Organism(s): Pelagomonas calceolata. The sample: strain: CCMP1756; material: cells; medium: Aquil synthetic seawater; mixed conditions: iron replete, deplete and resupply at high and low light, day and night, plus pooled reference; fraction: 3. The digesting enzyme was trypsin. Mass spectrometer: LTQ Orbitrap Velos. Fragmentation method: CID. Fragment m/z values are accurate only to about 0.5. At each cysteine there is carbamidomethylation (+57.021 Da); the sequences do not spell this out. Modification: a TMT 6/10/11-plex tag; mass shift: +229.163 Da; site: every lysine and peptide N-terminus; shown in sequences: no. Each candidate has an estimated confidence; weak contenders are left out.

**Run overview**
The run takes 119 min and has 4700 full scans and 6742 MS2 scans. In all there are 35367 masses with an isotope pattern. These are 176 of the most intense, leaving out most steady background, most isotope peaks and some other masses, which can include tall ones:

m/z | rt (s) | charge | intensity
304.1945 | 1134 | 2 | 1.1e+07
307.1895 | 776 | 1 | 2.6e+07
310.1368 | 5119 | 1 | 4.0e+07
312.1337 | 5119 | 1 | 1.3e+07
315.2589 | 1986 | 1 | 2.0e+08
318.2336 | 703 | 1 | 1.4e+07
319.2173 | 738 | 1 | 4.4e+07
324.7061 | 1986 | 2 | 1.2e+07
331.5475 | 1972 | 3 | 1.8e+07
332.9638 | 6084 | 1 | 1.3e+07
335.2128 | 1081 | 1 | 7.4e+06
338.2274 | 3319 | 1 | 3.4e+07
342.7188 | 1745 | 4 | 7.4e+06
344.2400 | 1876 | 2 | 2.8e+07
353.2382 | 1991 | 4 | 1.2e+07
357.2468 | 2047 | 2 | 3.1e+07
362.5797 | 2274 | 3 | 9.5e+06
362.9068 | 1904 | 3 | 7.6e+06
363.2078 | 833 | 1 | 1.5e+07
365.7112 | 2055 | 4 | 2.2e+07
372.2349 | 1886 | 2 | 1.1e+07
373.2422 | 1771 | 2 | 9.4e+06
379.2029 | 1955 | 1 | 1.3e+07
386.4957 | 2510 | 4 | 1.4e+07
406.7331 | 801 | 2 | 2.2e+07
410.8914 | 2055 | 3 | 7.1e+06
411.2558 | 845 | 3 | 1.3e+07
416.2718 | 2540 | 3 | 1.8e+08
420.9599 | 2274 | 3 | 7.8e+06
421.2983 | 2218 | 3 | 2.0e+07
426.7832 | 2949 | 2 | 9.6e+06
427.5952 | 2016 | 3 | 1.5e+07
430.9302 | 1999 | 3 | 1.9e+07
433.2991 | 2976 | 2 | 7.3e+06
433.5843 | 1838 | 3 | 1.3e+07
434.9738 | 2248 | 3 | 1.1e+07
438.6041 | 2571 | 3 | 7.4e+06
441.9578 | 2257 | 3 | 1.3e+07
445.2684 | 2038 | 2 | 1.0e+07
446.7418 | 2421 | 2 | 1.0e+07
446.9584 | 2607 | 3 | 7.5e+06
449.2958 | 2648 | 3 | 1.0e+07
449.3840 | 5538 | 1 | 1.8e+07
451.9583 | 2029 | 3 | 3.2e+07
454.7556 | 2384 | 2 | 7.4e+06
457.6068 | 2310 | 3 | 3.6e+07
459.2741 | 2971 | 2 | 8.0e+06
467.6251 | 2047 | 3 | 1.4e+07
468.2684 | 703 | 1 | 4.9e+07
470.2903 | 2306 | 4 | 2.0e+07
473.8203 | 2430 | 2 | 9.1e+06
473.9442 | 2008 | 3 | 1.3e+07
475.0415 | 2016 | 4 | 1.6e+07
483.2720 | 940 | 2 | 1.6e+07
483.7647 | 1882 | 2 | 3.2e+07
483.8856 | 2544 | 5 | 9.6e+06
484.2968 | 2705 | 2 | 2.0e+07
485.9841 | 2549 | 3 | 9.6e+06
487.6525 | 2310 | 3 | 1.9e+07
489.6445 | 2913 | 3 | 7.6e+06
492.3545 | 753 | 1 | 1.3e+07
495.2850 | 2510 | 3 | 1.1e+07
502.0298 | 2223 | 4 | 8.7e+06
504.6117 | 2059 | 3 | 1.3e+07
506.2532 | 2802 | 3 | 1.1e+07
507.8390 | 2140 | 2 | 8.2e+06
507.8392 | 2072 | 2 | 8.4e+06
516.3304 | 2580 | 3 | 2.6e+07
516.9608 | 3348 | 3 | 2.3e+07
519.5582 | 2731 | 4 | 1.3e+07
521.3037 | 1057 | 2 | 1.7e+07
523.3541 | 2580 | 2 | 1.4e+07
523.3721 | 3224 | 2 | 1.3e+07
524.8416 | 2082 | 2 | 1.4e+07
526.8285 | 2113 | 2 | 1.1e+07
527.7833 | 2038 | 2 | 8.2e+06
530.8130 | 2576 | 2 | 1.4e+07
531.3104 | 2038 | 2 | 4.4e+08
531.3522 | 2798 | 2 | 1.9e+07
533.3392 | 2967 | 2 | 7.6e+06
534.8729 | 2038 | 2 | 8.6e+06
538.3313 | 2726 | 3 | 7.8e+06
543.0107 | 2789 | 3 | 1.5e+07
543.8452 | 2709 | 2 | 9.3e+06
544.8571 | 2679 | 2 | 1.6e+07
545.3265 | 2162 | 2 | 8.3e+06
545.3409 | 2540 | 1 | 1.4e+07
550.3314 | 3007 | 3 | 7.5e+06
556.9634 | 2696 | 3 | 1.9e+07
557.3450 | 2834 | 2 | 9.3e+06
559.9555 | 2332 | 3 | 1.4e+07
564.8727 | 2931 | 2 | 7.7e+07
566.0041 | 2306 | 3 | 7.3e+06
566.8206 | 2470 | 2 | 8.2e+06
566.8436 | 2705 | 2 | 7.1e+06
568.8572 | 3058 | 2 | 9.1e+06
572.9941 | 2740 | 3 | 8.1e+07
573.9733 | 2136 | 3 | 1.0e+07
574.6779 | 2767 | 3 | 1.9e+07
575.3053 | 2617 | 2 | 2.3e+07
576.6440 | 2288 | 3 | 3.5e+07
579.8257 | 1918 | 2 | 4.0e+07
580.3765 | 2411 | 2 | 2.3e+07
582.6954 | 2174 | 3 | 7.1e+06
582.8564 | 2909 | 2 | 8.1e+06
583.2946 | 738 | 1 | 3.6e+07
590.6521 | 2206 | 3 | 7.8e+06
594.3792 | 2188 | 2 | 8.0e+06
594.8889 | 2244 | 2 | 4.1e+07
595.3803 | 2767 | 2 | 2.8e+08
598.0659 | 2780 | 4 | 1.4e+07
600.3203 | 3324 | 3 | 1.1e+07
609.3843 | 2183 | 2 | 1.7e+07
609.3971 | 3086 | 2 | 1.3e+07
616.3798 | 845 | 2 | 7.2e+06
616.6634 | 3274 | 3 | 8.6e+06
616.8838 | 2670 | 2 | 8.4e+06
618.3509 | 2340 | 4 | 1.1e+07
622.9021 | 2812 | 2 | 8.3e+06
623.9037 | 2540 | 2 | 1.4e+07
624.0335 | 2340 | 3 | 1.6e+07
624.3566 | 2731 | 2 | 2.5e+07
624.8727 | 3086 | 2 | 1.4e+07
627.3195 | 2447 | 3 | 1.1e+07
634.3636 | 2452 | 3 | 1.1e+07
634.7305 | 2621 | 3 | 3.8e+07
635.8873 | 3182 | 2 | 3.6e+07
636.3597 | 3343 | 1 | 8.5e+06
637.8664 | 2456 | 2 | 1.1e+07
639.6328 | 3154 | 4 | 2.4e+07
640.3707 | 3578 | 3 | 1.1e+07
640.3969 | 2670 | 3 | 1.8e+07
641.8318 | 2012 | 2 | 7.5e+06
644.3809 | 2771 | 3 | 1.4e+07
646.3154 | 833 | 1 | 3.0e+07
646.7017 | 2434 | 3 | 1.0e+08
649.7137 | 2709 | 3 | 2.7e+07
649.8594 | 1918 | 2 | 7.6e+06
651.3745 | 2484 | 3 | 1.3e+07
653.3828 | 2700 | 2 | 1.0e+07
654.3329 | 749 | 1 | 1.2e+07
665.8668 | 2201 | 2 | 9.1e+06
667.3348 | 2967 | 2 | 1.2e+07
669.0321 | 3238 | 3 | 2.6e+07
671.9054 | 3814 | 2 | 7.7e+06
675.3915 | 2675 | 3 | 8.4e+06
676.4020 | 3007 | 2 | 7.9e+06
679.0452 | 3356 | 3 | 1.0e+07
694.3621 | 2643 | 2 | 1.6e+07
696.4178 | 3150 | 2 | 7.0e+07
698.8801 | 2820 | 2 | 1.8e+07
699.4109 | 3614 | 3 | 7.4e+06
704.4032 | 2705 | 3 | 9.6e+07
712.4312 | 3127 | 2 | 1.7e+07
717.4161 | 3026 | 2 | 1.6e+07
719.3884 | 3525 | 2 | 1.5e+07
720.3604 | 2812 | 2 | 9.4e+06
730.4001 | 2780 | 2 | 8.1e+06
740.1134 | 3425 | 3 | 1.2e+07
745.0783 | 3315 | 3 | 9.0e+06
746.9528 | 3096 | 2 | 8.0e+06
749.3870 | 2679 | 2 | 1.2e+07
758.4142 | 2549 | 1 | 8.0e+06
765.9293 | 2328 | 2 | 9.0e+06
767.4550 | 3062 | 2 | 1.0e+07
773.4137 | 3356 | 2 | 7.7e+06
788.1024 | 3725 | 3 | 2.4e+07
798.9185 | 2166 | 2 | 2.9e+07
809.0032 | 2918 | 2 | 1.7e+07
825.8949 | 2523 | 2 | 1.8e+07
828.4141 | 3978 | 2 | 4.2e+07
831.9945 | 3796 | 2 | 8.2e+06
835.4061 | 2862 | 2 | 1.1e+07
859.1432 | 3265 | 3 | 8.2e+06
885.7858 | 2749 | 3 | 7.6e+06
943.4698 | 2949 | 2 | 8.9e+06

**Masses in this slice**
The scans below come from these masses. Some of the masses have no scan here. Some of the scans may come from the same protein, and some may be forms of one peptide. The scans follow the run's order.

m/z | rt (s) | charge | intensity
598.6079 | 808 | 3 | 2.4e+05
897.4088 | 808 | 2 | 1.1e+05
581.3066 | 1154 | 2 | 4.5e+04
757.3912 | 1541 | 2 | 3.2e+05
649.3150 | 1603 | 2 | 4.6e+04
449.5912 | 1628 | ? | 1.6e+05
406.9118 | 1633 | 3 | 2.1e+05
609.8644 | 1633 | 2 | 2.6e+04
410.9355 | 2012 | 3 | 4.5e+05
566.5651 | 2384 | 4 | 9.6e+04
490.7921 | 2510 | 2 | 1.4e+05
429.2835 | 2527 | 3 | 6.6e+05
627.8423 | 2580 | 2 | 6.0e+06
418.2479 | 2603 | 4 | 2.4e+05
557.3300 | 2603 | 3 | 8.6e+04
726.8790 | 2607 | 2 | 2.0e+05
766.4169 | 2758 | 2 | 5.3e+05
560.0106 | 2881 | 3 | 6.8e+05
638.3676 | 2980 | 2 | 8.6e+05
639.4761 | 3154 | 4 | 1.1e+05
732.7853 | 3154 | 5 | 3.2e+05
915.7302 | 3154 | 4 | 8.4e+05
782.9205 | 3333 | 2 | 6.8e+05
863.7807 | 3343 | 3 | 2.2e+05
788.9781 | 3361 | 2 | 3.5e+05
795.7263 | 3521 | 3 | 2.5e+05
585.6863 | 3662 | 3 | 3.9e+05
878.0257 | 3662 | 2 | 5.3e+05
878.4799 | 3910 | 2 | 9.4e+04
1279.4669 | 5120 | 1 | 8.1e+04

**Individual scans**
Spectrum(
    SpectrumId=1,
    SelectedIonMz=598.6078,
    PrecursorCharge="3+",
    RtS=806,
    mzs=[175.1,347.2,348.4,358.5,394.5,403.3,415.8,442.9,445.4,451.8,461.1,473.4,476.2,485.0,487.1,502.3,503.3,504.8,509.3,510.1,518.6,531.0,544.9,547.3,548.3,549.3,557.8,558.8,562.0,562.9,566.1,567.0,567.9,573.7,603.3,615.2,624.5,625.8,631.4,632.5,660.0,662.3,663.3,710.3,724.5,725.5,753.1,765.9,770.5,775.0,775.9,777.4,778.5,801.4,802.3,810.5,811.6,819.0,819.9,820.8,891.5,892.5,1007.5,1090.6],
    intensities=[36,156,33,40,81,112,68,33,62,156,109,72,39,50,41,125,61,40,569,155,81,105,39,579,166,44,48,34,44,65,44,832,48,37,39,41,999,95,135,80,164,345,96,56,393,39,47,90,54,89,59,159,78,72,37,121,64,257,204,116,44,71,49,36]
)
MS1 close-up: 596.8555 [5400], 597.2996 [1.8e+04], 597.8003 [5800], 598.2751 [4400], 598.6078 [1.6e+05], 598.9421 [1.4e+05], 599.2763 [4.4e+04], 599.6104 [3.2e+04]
Best match: GASGERDDDDAETAR - 99%
Protein: UMP/CMP kinase (PECAL_5P09200, A0A8J2X5M5)
Marked peaks: 175.1 y1, 347.2 y3, 394.5 b6 2+, 451.8 b7 2+, 476.2 y4, 502.3 b4, 509.3 b8 2+, 547.3 y5, 548.3 y5 isotope, 567.0 b9 2+, 603.3 a5, 624.5 b10 2+, 631.4 b5, 660.0 b11 2+, 662.3 y6, 663.3 y6 isotope, 724.5 b12 2+, 765.9 b13-H2O 2+, 770.5 b6-NH3, 775.0 b13 2+, 777.4 y7, 778.5 y7 isotope, 801.4 b14-H2O 2+, 810.5 b14 2+, 892.5 y8, 1007.5 y9

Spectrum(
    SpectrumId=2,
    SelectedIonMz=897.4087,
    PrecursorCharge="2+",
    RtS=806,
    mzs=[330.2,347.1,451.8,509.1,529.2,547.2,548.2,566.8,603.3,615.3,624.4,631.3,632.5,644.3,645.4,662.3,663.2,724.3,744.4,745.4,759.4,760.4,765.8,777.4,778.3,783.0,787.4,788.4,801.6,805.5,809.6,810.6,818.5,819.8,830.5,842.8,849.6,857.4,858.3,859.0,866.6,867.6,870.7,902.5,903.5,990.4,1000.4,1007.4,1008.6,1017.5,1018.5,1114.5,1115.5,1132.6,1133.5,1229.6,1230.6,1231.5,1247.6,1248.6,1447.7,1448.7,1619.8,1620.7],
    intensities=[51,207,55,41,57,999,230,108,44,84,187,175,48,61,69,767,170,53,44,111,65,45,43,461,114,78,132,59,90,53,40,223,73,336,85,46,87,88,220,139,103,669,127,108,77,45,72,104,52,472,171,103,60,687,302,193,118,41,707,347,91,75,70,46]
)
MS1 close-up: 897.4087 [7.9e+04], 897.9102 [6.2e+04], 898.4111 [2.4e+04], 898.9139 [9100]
Same neutral mass as scan 1, in a different charge state and at about the same time. Shared peaks include scan 1's b10 2+, b12 2+, b14 2+, y3, y5, y6, y7 and y9.
Best match: GASGERDDDDAETAR - 99%
Protein: UMP/CMP kinase (PECAL_5P09200, A0A8J2X5M5)
Marked peaks: 347.1 y3, 451.8 b7 2+, 529.2 y5-H2O, 547.2 y5, 548.2 y5 isotope, 566.8 b9 2+, 603.3 a5, 624.4 b10 2+, 631.3 b5, 632.5 b5 isotope, 644.3 y6-H2O, 645.4 y6-NH3, 662.3 y6, 663.2 y6 isotope, 724.3 b12 2+, 745.4 y14-H2O 2+, 777.4 y7, 778.3 y7 isotope, 787.4 b6, 788.4 b6 isotope, 810.6 b14 2+, 902.5 b7, 903.5 b7 isotope, 990.4 y9-NH3, 1000.4 b8-NH3, 1007.4 y9, 1008.6 y9 isotope, 1017.5 b8, 1018.5 b8 isotope, 1114.5 b9-H2O, 1132.6 b9, 1133.5 b9 isotope, 1229.6 b10-H2O, 1230.6 b10-H2O isotope, 1247.6 b10, 1248.6 b10 isotope, 1447.7 b12, 1448.7 b12 isotope, 1619.8 b14, 1620.7 b14 isotope

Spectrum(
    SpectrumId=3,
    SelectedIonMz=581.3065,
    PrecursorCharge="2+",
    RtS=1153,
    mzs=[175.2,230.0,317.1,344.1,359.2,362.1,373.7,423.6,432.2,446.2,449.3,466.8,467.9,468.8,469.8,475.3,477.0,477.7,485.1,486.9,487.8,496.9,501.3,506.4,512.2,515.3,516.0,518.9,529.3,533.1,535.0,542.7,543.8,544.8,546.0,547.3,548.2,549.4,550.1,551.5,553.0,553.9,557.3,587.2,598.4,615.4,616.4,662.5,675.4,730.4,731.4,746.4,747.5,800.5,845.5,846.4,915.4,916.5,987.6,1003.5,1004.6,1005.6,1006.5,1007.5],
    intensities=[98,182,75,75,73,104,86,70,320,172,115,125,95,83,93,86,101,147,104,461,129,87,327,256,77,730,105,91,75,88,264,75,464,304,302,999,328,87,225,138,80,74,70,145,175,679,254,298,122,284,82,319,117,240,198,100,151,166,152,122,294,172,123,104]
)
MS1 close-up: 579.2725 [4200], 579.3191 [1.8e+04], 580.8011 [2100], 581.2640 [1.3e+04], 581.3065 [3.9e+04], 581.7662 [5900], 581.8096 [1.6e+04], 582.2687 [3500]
Best match: SDDQAVAAR - 99%
Protein: Uncharacterized protein (PECAL_4P20360, A0A8J2SPP6)
Marked peaks: 175.2 y1, 432.2 b2, 529.3 b3-H2O, 547.3 b3, 548.2 b3 isotope, 598.4 y6-NH3, 615.4 y6, 616.4 y6 isotope, 675.4 b4, 730.4 y7, 731.4 y7 isotope, 746.4 b5, 747.5 b5 isotope, 845.5 y8 or b6, 916.5 b7, 987.6 b8

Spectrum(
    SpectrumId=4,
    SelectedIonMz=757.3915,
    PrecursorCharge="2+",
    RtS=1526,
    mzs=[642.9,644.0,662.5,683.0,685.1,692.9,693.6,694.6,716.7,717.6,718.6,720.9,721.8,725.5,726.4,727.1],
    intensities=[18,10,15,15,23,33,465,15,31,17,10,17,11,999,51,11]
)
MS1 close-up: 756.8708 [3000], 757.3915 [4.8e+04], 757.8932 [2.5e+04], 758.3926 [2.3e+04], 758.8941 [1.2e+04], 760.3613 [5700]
Best match: M(ox)QAM(ox)ENATK - 60%
Protein: ATP synthase subunit gamma, mitochondrial (PCAL00307_LOCUS1382, A0A7S3ZKM2), if the peptide is right
Marked peaks: none made

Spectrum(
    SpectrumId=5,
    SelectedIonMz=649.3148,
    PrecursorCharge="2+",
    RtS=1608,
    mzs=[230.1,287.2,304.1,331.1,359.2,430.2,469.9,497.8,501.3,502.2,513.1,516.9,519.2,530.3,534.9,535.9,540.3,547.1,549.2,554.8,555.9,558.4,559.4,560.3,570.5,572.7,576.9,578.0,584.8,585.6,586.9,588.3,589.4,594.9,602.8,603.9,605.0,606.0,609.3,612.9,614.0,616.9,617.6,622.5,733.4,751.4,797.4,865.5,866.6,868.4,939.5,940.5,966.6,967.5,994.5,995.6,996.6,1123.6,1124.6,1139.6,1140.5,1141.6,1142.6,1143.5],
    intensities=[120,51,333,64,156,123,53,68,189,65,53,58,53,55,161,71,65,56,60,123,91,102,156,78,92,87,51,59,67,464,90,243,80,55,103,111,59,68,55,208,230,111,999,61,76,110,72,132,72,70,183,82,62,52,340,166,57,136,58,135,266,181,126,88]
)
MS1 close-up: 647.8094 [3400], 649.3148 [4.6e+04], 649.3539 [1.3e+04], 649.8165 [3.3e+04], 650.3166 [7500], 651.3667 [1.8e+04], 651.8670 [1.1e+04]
Best match: EAASYNEER - 99%
Protein: Uncharacterized protein (PECAL_3P20860, A0A8J2SHS6)
Marked peaks: 287.2 y2-NH3, 304.1 y2, 359.2 b1, 430.2 b2, 501.3 b3, 502.2 b3 isotope, 547.1 y4, 588.3 b4, 589.4 b4 isotope, 733.4 b5-H2O, 751.4 b5, 797.4 y6, 865.5 b6, 866.6 b6 isotope, 868.4 y7, 939.5 y8, 940.5 y8 isotope, 994.5 b7, 995.6 b7 isotope, 1123.6 b8, 1124.6 b8 isotope

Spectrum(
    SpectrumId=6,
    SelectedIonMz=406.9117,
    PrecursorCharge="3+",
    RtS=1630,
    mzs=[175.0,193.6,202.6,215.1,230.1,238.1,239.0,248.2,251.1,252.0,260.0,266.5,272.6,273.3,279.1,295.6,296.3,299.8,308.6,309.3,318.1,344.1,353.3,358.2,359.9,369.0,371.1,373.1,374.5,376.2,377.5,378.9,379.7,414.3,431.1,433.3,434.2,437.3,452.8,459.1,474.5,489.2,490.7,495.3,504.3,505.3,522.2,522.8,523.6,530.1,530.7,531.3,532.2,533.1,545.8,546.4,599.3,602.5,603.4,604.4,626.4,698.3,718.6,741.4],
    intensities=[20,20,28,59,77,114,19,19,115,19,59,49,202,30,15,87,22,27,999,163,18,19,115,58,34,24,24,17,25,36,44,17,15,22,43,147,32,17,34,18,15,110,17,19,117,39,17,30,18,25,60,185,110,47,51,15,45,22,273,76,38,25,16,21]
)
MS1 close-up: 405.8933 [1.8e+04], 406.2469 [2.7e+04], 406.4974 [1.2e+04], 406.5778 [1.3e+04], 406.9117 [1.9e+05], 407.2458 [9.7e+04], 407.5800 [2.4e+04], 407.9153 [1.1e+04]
Best match: RDDVAGK - 99%
Protein: Ribosomal protein L2 C-terminal domain-containing protein (PECAL_5P27600, A0A8J2T131)
Marked peaks: 251.1 b2 2+, 308.6 b3 2+, 359.9 y5 2+, 376.2 y1, 433.3 y2, 434.2 y2 isotope, 504.3 y3, 505.3 y3 isotope, 599.3 b3-NH3, 603.4 y4, 604.4 y4 isotope

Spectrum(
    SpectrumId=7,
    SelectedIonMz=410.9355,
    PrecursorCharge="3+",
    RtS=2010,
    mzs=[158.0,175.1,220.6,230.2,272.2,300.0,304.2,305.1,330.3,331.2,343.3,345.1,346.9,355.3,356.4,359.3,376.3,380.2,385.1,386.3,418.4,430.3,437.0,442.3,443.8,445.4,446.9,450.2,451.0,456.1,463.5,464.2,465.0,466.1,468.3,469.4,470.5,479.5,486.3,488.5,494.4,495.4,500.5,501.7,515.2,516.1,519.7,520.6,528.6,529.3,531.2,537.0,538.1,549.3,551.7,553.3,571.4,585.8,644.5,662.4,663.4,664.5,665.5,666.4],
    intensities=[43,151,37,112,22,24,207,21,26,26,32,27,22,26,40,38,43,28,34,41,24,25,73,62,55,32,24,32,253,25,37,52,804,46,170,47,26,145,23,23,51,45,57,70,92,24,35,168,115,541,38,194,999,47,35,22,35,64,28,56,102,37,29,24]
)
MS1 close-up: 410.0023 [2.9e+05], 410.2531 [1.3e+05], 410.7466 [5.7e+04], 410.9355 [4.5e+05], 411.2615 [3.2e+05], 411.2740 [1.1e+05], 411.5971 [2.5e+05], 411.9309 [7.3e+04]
Best match: EAIKVGR - 75%
Protein: Hsp70-Hsp90 organising protein (PECAL_1P32090, A0A8J2S883), if the peptide is right
Marked peaks: 175.1 y1, 230.2 y4 3+, 359.3 b1, 430.3 b2, 451.0 b4 2+, 529.3 b6 2+

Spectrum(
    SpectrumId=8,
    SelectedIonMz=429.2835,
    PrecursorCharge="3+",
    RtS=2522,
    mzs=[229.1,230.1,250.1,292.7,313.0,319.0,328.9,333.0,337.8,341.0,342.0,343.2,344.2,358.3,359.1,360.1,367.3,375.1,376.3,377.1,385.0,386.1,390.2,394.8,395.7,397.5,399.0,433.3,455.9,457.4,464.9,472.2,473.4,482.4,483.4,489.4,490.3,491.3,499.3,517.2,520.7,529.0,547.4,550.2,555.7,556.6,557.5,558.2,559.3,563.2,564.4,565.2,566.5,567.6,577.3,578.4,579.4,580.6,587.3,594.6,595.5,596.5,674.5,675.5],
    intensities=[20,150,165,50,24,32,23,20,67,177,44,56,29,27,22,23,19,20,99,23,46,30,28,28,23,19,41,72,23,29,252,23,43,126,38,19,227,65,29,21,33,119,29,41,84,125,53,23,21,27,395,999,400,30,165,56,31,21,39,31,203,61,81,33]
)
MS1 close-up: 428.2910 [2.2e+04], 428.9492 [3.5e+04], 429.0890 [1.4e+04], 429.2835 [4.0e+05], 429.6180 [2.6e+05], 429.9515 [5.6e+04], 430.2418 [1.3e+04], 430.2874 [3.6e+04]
Best match: LRLPSGGK - 99%
Protein: Ribosomal protein L2 C-terminal domain-containing protein (PECAL_5P27600, A0A8J2T131)
Marked peaks: 250.1 b2 2+, 343.2 b1, 376.3 y1, 433.3 y2, 482.4 b2-NH3, 483.4 b2-NH3 isotope, 490.3 y3, 491.3 y3 isotope, 499.3 b2, 577.3 y4, 578.4 y4 isotope, 595.5 b3-NH3, 596.5 b3-NH3 isotope, 674.5 y5, 675.5 y5 isotope

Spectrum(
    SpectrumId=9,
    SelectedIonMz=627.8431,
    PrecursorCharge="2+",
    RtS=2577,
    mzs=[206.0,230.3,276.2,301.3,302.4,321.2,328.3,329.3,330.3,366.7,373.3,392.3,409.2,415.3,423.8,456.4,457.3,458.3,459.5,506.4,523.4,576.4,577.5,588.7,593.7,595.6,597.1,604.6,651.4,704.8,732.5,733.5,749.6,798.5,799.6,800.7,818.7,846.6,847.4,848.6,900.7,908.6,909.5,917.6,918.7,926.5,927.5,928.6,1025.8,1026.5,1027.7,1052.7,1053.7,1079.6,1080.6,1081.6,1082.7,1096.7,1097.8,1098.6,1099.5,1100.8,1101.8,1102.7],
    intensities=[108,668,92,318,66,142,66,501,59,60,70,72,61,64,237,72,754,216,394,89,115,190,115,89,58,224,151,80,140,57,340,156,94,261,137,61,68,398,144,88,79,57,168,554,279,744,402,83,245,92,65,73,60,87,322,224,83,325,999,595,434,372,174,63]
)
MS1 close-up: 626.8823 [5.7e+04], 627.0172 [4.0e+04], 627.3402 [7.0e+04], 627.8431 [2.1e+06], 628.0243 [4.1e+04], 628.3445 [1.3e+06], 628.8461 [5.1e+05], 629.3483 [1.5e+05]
Best match: VQFQNAYR - 99%
Protein: Ribosomal protein L2 C-terminal domain-containing protein (PECAL_5P27600, A0A8J2T131)
Marked peaks: 301.3 a1, 321.2 y2-NH3, 329.3 b1, 392.3 y3-NH3, 409.2 y3, 457.3 b2, 458.3 b2 isotope, 523.4 y4, 576.4 a3, 651.4 y5, 732.5 b4, 733.5 b4 isotope, 798.5 y6, 799.6 y6 isotope, 846.6 b5, 847.4 b5 isotope, 909.5 y7-NH3, 917.6 b6, 918.7 b6 isotope, 926.5 y7, 927.5 y7 isotope, 1080.6 b7, 1081.6 b7 isotope

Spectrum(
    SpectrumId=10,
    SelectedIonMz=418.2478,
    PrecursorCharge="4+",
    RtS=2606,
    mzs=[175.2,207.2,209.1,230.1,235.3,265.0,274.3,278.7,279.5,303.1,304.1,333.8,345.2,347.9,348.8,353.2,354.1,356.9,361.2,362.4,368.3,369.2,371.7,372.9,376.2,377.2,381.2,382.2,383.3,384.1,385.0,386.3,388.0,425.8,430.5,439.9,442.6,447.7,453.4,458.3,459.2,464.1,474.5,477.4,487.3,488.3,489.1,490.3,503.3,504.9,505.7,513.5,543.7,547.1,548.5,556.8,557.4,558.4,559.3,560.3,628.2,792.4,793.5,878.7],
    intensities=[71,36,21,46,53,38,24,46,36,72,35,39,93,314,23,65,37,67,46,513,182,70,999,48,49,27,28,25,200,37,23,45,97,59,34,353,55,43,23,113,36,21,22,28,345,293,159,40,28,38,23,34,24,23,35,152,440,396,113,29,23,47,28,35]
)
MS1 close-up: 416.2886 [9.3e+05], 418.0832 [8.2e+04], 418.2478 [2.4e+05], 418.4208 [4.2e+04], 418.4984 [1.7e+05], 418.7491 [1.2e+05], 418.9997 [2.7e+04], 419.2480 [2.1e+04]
Best match: DLVHAIPHAAIQR - 99%
Protein: Aconitate hydratase B (PCAL00307_LOCUS7771, A0A7S3ZSJ6)
Marked peaks: 303.1 y2, 345.2 b1, 347.9 b4 2+, 371.7 b8 3+, 383.3 b5 2+, 439.9 b6 2+, 453.4 y8 2+, 458.3 b2, 459.2 b2 isotope, 487.3 y4, 556.8 b8 2+, 557.4 y10 2+ or b3, 558.4 y5, 559.3 y5 isotope, 792.4 y7, 793.5 y7 isotope

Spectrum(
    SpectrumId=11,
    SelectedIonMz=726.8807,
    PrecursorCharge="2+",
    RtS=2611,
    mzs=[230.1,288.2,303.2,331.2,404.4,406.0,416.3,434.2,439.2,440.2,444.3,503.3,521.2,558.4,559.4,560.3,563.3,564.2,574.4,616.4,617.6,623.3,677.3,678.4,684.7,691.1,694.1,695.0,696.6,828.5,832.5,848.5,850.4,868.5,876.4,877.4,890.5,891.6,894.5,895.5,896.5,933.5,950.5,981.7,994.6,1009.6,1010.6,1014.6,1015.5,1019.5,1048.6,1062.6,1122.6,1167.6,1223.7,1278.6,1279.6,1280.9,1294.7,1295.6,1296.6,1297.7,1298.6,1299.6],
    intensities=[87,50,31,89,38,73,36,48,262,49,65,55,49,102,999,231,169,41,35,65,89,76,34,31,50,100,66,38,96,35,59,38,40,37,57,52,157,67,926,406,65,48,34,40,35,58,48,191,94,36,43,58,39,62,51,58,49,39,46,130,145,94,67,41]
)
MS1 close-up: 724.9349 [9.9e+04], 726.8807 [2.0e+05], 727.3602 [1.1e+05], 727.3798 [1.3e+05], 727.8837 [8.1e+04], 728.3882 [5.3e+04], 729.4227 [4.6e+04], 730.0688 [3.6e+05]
Best match: TIDPTAADTYR - 99%
Protein: Aconitate hydratase B (PCAL00307_LOCUS7771, A0A7S3ZSJ6)
Marked peaks: 303.2 a1, 331.2 b1, 416.3 a2, 439.2 y3, 440.2 y3 isotope, 444.3 b2, 559.4 b3, 560.3 b3 isotope, 828.5 b6, 876.4 y8-H2O, 894.5 y8, 895.5 y8 isotope, 1009.6 y9, 1014.6 b8, 1015.5 b8 isotope, 1122.6 y10, 1278.6 b10, 1279.6 b10 isotope

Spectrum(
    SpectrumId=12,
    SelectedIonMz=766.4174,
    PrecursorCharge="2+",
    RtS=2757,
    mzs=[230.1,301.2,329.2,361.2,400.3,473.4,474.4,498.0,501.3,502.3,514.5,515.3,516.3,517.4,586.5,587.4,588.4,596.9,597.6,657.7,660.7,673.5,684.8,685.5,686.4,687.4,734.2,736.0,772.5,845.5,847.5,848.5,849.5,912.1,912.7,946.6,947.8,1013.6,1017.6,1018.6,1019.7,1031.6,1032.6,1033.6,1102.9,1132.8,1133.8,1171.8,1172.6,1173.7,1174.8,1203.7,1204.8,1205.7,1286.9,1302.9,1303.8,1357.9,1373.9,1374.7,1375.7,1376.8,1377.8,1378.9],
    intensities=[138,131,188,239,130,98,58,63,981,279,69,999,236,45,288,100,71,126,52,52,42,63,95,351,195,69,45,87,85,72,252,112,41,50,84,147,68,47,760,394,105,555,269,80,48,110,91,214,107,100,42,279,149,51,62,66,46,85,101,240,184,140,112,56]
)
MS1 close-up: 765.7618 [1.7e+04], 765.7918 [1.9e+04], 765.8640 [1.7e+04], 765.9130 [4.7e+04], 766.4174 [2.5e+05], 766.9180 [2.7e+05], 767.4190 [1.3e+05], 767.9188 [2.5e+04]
Best match: VADAVSSGDAALAR - 99%
Protein: J domain-containing protein (PECAL_3P25750, A0A8J2SHC6)
Marked peaks: 301.2 a1, 329.2 b1, 400.3 b2, 501.3 y5, 502.3 y5 isotope, 515.3 b3, 516.3 b3 isotope, 586.5 b4, 587.4 b4 isotope, 673.5 y7, 685.5 b5, 686.4 b5 isotope, 772.5 b6, 847.5 y9, 848.5 y9 isotope, 946.6 y10, 947.8 y10 isotope, 1013.6 b9-H2O, 1017.6 y11, 1018.6 y11 isotope, 1031.6 b9, 1032.6 b9 isotope, 1173.7 b11, 1174.8 b11 isotope, 1203.7 y13, 1204.8 y13 isotope, 1286.9 b12, 1357.9 b13

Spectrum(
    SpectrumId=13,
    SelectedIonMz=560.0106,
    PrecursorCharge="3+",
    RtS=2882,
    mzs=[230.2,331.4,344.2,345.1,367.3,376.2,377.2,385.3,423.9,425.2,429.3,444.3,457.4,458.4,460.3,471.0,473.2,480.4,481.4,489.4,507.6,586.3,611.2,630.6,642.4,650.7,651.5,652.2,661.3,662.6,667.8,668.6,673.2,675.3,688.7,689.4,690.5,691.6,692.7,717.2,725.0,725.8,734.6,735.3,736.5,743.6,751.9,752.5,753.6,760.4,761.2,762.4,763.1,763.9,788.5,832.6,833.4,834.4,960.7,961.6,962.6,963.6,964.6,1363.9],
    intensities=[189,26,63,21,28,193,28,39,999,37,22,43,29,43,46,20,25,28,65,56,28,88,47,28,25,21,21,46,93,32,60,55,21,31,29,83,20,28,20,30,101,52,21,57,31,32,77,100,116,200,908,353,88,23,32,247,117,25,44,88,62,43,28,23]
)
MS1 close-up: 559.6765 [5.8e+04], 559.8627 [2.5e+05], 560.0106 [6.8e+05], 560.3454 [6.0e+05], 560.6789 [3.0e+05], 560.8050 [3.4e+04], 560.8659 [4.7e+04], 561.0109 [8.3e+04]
Best match: NLEMDIKK - 99%
Protein: Hsp70-Hsp90 organising protein (PECAL_1P32090, A0A8J2S883)
Marked peaks: 344.2 b1, 367.3 y2 2+, 376.2 y1, 377.2 y1 isotope, 423.9 y3 2+, 429.3 a2, 457.4 b2, 473.2 b6 2+, 481.4 y4 2+, 586.3 b3, 611.2 y6 2+, 667.8 y7 2+, 689.4 a4, 961.6 y4, 962.6 y4 isotope

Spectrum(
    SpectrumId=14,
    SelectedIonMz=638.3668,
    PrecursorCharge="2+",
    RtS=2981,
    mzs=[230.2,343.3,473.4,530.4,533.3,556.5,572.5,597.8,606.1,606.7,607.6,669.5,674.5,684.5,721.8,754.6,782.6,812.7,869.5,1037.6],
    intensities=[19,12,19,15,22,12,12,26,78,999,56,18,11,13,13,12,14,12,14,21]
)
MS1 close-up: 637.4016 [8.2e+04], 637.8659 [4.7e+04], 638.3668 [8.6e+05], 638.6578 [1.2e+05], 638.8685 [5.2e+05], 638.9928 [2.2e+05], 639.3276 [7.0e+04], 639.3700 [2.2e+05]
Best match: IGGVIIM(ox)GDR - 90%
Protein: Magnesium chelatase (PCAL00307_LOCUS2124, A0A7S3ZL29)
Marked peaks: 343.3 b1, 556.5 b4, 669.5 b5, 782.6 b6

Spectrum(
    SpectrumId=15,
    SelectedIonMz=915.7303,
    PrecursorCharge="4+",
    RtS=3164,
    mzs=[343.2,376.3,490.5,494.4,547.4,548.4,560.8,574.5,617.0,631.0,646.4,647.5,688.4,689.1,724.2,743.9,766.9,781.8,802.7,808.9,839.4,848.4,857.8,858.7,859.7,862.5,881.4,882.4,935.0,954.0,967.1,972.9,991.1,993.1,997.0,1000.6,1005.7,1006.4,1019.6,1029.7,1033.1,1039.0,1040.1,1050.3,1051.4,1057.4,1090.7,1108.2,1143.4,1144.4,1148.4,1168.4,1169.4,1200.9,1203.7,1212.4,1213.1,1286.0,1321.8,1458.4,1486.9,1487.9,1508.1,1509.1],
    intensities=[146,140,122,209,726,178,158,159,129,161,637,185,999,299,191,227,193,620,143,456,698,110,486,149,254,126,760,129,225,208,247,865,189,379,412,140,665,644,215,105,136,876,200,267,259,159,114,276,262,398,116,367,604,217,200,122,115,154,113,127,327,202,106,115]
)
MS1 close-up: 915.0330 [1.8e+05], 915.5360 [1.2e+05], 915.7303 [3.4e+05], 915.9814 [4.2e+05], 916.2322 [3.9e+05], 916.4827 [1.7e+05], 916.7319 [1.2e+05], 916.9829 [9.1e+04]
Best match: SKLAECLDADDCTKQFACGGVVGNK - 99%
Protein: Urea transporter (PCAL00307_LOCUS14949, A0A7S4A030)
Marked peaks: 376.3 y1, 490.5 y2, 494.4 b5 2+, 547.4 y3, 548.4 y3 isotope, 574.5 b6 2+, 631.0 b7 2+, 646.4 y4, 647.5 y4 isotope, 688.4 b8 2+, 724.2 b9 2+, 781.8 b10 2+, 857.8 b16 3+, 859.7 y7, 881.4 b17 3+, 972.9 b20 3+, 1005.7 b21 3+, 1019.6 y8, 1039.0 b22 3+, 1050.3 y15 2+, 1090.7 y9, 1143.4 y17 2+, 1148.4 b14 2+, 1200.9 y18 2+, 1212.4 b15 2+, 1286.0 b16 2+, 1458.4 b20 2+, 1508.1 b21 2+

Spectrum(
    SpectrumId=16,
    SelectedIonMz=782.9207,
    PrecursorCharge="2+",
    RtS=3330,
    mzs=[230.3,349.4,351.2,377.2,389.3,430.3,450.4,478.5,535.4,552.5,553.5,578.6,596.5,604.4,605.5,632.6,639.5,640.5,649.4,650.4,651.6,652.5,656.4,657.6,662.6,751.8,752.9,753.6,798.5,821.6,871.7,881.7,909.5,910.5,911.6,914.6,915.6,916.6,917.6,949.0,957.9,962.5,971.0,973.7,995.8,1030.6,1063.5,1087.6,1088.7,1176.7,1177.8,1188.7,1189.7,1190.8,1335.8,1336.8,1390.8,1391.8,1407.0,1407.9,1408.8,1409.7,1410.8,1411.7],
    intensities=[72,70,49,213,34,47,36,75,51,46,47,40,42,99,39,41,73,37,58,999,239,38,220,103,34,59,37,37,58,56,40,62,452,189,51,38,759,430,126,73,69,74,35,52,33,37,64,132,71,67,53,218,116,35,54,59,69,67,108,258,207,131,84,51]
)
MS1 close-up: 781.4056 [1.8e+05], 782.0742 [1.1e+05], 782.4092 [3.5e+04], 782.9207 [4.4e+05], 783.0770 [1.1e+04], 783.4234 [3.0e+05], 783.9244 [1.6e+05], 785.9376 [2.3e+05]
Best match: FTGDMQPGITLR - 99%
Protein: Aconitate hydratase B (PCAL00307_LOCUS7771, A0A7S3ZSJ6)
Marked peaks: 349.4 a1, 377.2 b1, 389.3 y3, 450.4 a2, 535.4 b3, 639.5 y6-NH3, 640.5 y6-NH3 isotope, 650.4 b4, 651.6 b4 isotope, 656.4 y6, 657.6 y6 isotope, 909.5 b6, 910.5 b6 isotope, 915.6 y8, 916.6 y8 isotope, 1030.6 y9, 1063.5 b8, 1087.6 y10, 1088.7 y10 isotope, 1176.7 b9, 1177.8 b9 isotope, 1188.7 y11, 1189.7 y11 isotope, 1390.8 b11, 1391.8 b11 isotope

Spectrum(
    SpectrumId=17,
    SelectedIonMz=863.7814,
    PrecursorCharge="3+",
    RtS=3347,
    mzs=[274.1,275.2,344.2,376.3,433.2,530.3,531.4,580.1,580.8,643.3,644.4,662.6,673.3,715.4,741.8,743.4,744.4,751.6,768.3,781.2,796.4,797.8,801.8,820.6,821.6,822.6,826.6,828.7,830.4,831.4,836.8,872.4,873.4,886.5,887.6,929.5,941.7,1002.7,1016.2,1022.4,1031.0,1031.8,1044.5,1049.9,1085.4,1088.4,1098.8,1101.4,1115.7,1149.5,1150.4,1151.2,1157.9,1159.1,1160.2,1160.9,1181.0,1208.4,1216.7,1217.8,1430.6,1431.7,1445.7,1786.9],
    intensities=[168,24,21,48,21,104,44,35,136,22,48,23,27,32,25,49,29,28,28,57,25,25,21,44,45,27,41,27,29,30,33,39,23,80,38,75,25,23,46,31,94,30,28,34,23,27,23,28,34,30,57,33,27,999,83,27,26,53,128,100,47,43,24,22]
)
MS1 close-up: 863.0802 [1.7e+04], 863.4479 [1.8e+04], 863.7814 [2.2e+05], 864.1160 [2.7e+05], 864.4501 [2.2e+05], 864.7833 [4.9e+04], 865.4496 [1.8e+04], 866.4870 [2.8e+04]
Best match: NADNVEGWEADAATKGLDVR - 99%
Protein: UMP/CMP kinase (PECAL_5P09200, A0A8J2X5M5)
Marked peaks: 274.1 y2, 344.2 b1, 530.3 b3, 531.4 b3 isotope, 580.8 y9 2+, 644.4 b4, 673.3 y11 2+, 743.4 b5, 744.4 b5 isotope, 751.6 b12 2+, 872.4 b6, 873.4 b6 isotope, 929.5 b7, 1016.2 b15 2+, 1031.0 y17 2+, 1044.5 b16 2+, 1149.5 b18-H2O 2+, 1159.1 b18 2+, 1216.7 a9, 1430.6 b11, 1431.7 b11 isotope

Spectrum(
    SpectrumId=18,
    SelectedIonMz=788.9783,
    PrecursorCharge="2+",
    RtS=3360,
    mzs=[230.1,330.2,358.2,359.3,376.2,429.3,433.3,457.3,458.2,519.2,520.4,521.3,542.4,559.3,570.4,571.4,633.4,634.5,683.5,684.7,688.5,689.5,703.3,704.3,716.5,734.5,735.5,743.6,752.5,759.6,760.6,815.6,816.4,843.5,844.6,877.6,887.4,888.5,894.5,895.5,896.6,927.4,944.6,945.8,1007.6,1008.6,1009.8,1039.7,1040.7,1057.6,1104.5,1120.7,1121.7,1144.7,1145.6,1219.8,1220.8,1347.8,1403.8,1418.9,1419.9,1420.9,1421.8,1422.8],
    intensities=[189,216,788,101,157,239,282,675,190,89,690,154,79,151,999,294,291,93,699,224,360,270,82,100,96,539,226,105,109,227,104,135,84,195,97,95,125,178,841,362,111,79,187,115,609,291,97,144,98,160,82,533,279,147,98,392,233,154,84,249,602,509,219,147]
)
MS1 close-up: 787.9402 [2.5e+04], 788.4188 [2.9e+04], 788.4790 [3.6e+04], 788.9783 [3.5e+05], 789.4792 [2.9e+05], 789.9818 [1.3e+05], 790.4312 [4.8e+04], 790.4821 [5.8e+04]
Best match: QVLLCTISGK - 99%
Protein: Translation initiation factor IF-1, chloroplastic (PCAL00307_LOCUS17050, A0A7S4EBF0)
Marked peaks: 330.2 a1, 358.2 b1, 376.2 y1, 429.3 a2, 433.3 y2, 457.3 b2, 458.2 b2 isotope, 520.4 y3, 521.3 y3 isotope, 542.4 a3, 570.4 b3, 571.4 b3 isotope, 633.4 y4, 634.5 y4 isotope, 683.5 b4, 734.5 y5, 735.5 y5 isotope, 843.5 b5, 844.6 b5 isotope, 894.5 y6, 895.5 y6 isotope, 927.4 b6-NH3, 944.6 b6, 945.8 b6 isotope, 1007.6 y7, 1008.6 y7 isotope, 1039.7 b7-H2O, 1057.6 b7, 1120.7 y8, 1121.7 y8 isotope, 1144.7 b8, 1145.6 b8 isotope, 1219.8 y9, 1220.8 y9 isotope

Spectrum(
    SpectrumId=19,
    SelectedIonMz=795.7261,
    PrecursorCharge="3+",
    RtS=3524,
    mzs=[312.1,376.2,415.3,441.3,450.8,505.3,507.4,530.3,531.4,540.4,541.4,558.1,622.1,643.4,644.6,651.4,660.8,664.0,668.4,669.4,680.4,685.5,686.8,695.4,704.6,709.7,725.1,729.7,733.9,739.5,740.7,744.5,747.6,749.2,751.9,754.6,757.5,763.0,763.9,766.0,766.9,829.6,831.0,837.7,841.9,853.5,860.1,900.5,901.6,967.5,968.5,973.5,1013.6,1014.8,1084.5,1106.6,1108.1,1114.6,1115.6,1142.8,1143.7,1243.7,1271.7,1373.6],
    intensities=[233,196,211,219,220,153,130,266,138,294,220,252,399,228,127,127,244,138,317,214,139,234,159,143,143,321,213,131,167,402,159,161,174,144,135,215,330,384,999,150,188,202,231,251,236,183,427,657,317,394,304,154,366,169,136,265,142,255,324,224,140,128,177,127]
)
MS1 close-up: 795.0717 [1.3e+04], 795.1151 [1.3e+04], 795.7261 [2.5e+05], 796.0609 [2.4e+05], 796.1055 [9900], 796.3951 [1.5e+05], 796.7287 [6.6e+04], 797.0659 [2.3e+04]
Best match: QGDLEGALEEFNNAQVEHR - 99%
Protein: Hsp70-Hsp90 organising protein (PECAL_1P32090, A0A8J2S883)
Marked peaks: 312.1 y2, 415.3 b2, 441.3 y3, 530.3 b3, 540.4 y4, 558.1 y9 2+, 622.1 y10 2+, 643.4 b4, 644.6 b4 isotope, 651.4 y5-NH3, 668.4 y5, 709.7 b11 2+, 739.5 y6, 766.9 b12 2+, 829.6 b6, 853.5 y7, 900.5 b7, 901.6 b7 isotope, 967.5 y8, 968.5 y8 isotope, 1013.6 b8, 1114.6 y9, 1142.8 b9, 1143.7 b9 isotope, 1243.7 y10, 1271.7 b10

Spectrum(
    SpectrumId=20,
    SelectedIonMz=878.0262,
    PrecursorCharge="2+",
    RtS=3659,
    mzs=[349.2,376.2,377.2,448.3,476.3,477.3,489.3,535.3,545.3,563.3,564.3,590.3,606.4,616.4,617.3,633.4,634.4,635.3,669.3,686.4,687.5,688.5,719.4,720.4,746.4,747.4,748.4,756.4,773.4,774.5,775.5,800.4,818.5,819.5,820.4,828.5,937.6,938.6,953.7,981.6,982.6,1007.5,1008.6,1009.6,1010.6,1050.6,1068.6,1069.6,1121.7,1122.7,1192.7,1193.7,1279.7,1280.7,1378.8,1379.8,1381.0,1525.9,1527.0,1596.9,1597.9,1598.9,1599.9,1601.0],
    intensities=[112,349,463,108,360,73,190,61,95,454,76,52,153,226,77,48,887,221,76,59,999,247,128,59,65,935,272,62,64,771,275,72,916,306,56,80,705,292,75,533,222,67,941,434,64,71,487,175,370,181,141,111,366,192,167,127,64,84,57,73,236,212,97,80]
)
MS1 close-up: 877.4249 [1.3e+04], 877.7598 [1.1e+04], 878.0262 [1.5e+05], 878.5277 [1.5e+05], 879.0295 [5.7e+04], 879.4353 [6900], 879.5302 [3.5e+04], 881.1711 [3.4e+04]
Best match: FVSAIAYSPTLK - 99%
Protein: ATP synthase subunit gamma, mitochondrial (PCAL00307_LOCUS1382, A0A7S3ZKM2)
Marked peaks: 349.2 a1, 376.2 y1, 377.2 b1, 448.3 a2, 476.3 b2, 477.3 b2 isotope, 489.3 y2, 535.3 a3, 545.3 b3-H2O, 563.3 b3, 564.3 b3 isotope, 590.3 y3, 606.4 a4, 616.4 b4-H2O, 634.4 b4, 635.3 b4 isotope, 669.3 y4-H2O, 687.5 y4, 688.5 y4 isotope, 719.4 a5, 747.4 b5, 748.4 b5 isotope, 756.4 y5-H2O, 774.5 y5, 775.5 y5 isotope, 800.4 b6-H2O, 818.5 b6, 819.5 b6 isotope, 937.6 y6, 938.6 y6 isotope, 981.6 b7, 982.6 b7 isotope, 1008.6 y7, 1009.6 y7 isotope, 1050.6 b8-H2O, 1068.6 b8, 1069.6 b8 isotope, 1121.7 y8, 1122.7 y8 isotope, 1192.7 y9, 1193.7 y9 isotope, 1279.7 y10, 1280.7 y10 isotope, 1378.8 y11

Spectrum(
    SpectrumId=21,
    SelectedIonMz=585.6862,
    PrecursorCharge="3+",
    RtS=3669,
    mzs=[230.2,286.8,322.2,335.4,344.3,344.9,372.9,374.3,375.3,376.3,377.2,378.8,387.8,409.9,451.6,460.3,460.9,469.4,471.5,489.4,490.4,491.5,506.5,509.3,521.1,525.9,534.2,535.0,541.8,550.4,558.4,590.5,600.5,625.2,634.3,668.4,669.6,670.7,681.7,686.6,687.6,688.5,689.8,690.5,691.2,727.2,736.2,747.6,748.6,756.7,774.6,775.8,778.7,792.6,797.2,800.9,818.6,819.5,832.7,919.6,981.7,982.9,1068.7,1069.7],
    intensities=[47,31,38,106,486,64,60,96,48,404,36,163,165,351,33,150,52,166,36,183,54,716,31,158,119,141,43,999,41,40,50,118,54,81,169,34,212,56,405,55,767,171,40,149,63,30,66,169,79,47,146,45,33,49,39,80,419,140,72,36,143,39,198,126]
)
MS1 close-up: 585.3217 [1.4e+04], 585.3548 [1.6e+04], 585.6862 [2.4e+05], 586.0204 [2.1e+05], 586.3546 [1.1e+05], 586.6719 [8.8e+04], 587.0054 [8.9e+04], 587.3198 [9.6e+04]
The same neutral mass as scan 20, at another charge and at about the same time. Shared peaks include that scan's b6, b7, b8, y1, y2, y3, y4 and y5.
Best match: FVSAIAYSPTLK - 99%
Protein: ATP synthase subunit gamma, mitochondrial (PCAL00307_LOCUS1382, A0A7S3ZKM2)
Marked peaks: 344.3 y4 2+, 374.3 b5 2+, 376.3 y1, 387.8 y5 2+, 409.9 b6 2+, 469.4 y6 2+, 471.5 y2-H2O, 489.4 y2, 490.4 y2 isotope, 491.5 b7 2+, 525.9 b8-H2O 2+, 535.0 b8 2+, 590.5 y3, 634.3 b10 2+ or b4, 669.6 y4-H2O, 670.7 y4-H2O isotope, 681.7 b11-H2O 2+, 687.6 y4, 688.5 y4 isotope, 747.6 b5, 748.6 b5 isotope, 774.6 y5, 775.8 y5 isotope, 818.6 b6, 819.5 b6 isotope, 919.6 y6-H2O, 981.7 b7, 982.9 b7 isotope, 1068.7 b8, 1069.7 b8 isotope

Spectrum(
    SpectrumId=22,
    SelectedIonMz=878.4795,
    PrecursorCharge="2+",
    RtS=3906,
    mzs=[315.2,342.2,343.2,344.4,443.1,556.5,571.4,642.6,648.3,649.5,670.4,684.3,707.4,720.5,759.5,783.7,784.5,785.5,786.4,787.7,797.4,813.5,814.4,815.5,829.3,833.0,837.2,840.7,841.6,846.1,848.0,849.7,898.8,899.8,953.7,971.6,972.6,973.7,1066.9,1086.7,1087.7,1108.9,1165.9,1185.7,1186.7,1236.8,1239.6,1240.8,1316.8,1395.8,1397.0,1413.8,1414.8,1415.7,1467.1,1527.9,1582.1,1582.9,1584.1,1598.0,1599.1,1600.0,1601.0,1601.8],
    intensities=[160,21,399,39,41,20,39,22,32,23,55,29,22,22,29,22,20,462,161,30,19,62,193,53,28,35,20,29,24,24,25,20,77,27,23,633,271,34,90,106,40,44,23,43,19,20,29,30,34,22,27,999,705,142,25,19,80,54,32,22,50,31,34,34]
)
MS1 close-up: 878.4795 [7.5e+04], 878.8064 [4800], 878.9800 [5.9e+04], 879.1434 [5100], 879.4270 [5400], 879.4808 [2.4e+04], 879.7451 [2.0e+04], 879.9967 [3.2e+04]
Best match: IPMVDLPLGATEDR - 99%
Protein: Magnesium chelatase (PCAL00307_LOCUS2124, A0A7S3ZL29)
Marked peaks: 315.2 a1, 343.2 b1, 571.4 b3, 642.6 a4, 648.3 y6, 670.4 b4, 707.4 y13 2+, 785.5 b5, 786.4 b5 isotope, 953.7 y9-H2O, 971.6 y9, 972.6 y9 isotope, 1086.7 y10, 1087.7 y10 isotope, 1108.9 b8, 1185.7 y11, 1186.7 y11 isotope, 1236.8 b10, 1316.8 y12, 1395.8 y13-H2O, 1413.8 y13, 1414.8 y13 isotope, 1582.1 b13, 1582.9 b13 isotope

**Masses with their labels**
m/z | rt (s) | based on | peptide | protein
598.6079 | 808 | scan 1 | GASGERDDDDAETAR | UMP/CMP kinase (A0A8J2X5M5)
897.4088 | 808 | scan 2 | GASGERDDDDAETAR | UMP/CMP kinase (A0A8J2X5M5)
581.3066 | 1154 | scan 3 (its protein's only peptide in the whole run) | SDDQAVAAR | Uncharacterized protein (A0A8J2SPP6) (rests on one peptide)
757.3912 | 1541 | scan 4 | M(ox)QAM(ox)ENATK (uncertain) | ATP synthase subunit gamma, mitochondrial (A0A7S3ZKM2), if the peptide is right
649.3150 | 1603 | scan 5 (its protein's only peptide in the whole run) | EAASYNEER | Uncharacterized protein (A0A8J2SHS6) (rests on one peptide)
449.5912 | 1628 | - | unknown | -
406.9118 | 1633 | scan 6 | RDDVAGK | Ribosomal protein L2 C-terminal domain-containing protein (A0A8J2T131)
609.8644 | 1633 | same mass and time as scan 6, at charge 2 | RDDVAGK | Ribosomal protein L2 C-terminal domain-containing protein (A0A8J2T131)
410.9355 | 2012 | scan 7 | EAIKVGR (uncertain) | Hsp70-Hsp90 organising protein (A0A8J2S883), if the peptide is right
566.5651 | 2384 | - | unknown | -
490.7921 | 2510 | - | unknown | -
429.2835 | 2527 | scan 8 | LRLPSGGK | Ribosomal protein L2 C-terminal domain-containing protein (A0A8J2T131)
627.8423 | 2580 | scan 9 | VQFQNAYR | Ribosomal protein L2 C-terminal domain-containing protein (A0A8J2T131)
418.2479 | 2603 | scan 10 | DLVHAIPHAAIQR | Aconitate hydratase B (A0A7S3ZSJ6)
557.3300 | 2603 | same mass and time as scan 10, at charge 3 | DLVHAIPHAAIQR | Aconitate hydratase B (A0A7S3ZSJ6)
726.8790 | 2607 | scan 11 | TIDPTAADTYR | Aconitate hydratase B (A0A7S3ZSJ6)
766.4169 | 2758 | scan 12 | VADAVSSGDAALAR | J domain-containing protein (A0A8J2SHC6)
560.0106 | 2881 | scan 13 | NLEMDIKK | Hsp70-Hsp90 organising protein (A0A8J2S883)
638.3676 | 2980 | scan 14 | IGGVIIM(ox)GDR | Magnesium chelatase (A0A7S3ZL29)
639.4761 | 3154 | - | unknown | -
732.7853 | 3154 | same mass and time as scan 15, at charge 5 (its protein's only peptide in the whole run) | SKLAECLDADDCTKQFACGGVVGNK | Urea transporter (A0A7S4A030) (rests on one peptide)
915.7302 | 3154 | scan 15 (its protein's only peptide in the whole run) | SKLAECLDADDCTKQFACGGVVGNK | Urea transporter (A0A7S4A030) (rests on one peptide)
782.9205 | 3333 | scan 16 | FTGDMQPGITLR | Aconitate hydratase B (A0A7S3ZSJ6)
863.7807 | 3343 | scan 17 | NADNVEGWEADAATKGLDVR | UMP/CMP kinase (A0A8J2X5M5)
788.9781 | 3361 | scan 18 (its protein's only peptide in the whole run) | QVLLCTISGK | Translation initiation factor IF-1, chloroplastic (A0A7S4EBF0) (rests on one peptide)
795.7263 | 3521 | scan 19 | QGDLEGALEEFNNAQVEHR | Hsp70-Hsp90 organising protein (A0A8J2S883)
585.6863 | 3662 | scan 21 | FVSAIAYSPTLK | ATP synthase subunit gamma, mitochondrial (A0A7S3ZKM2)
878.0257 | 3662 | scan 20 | FVSAIAYSPTLK | ATP synthase subunit gamma, mitochondrial (A0A7S3ZKM2)
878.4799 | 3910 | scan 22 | IPMVDLPLGATEDR | Magnesium chelatase (A0A7S3ZL29)
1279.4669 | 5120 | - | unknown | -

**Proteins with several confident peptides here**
- Scans 1, 2 and 17: 2 peptides of UMP/CMP kinase (PECAL_5P09200, A0A8J2X5M5). These scans cover residues 117-136 and 156-170 of its 223 residues.
- Scans 6, 8 and 9: 3 peptides of Ribosomal protein L2 C-terminal domain-containing protein (PECAL_5P27600, A0A8J2T131). These scans cover residues 90-97, 204-211 and 283-289 of its 313 residues.
- Scans 10, 11 and 16: 3 peptides of Aconitate hydratase B (PCAL00307_LOCUS7771, A0A7S3ZSJ6). These scans cover residues 571-595 and 867-877 of its 908 residues.
- Scans 13 and 19: 2 peptides of Hsp70-Hsp90 organising protein (PECAL_1P32090, A0A8J2S883). These scans cover residues 327-345 and 355-362 of its 557 residues. Scan 7 may belong here too.
- Scans 14 and 22: 2 peptides of Magnesium chelatase (PCAL00307_LOCUS2124, A0A7S3ZL29). These scans cover residues 38-47 and 104-117 of its 156 residues.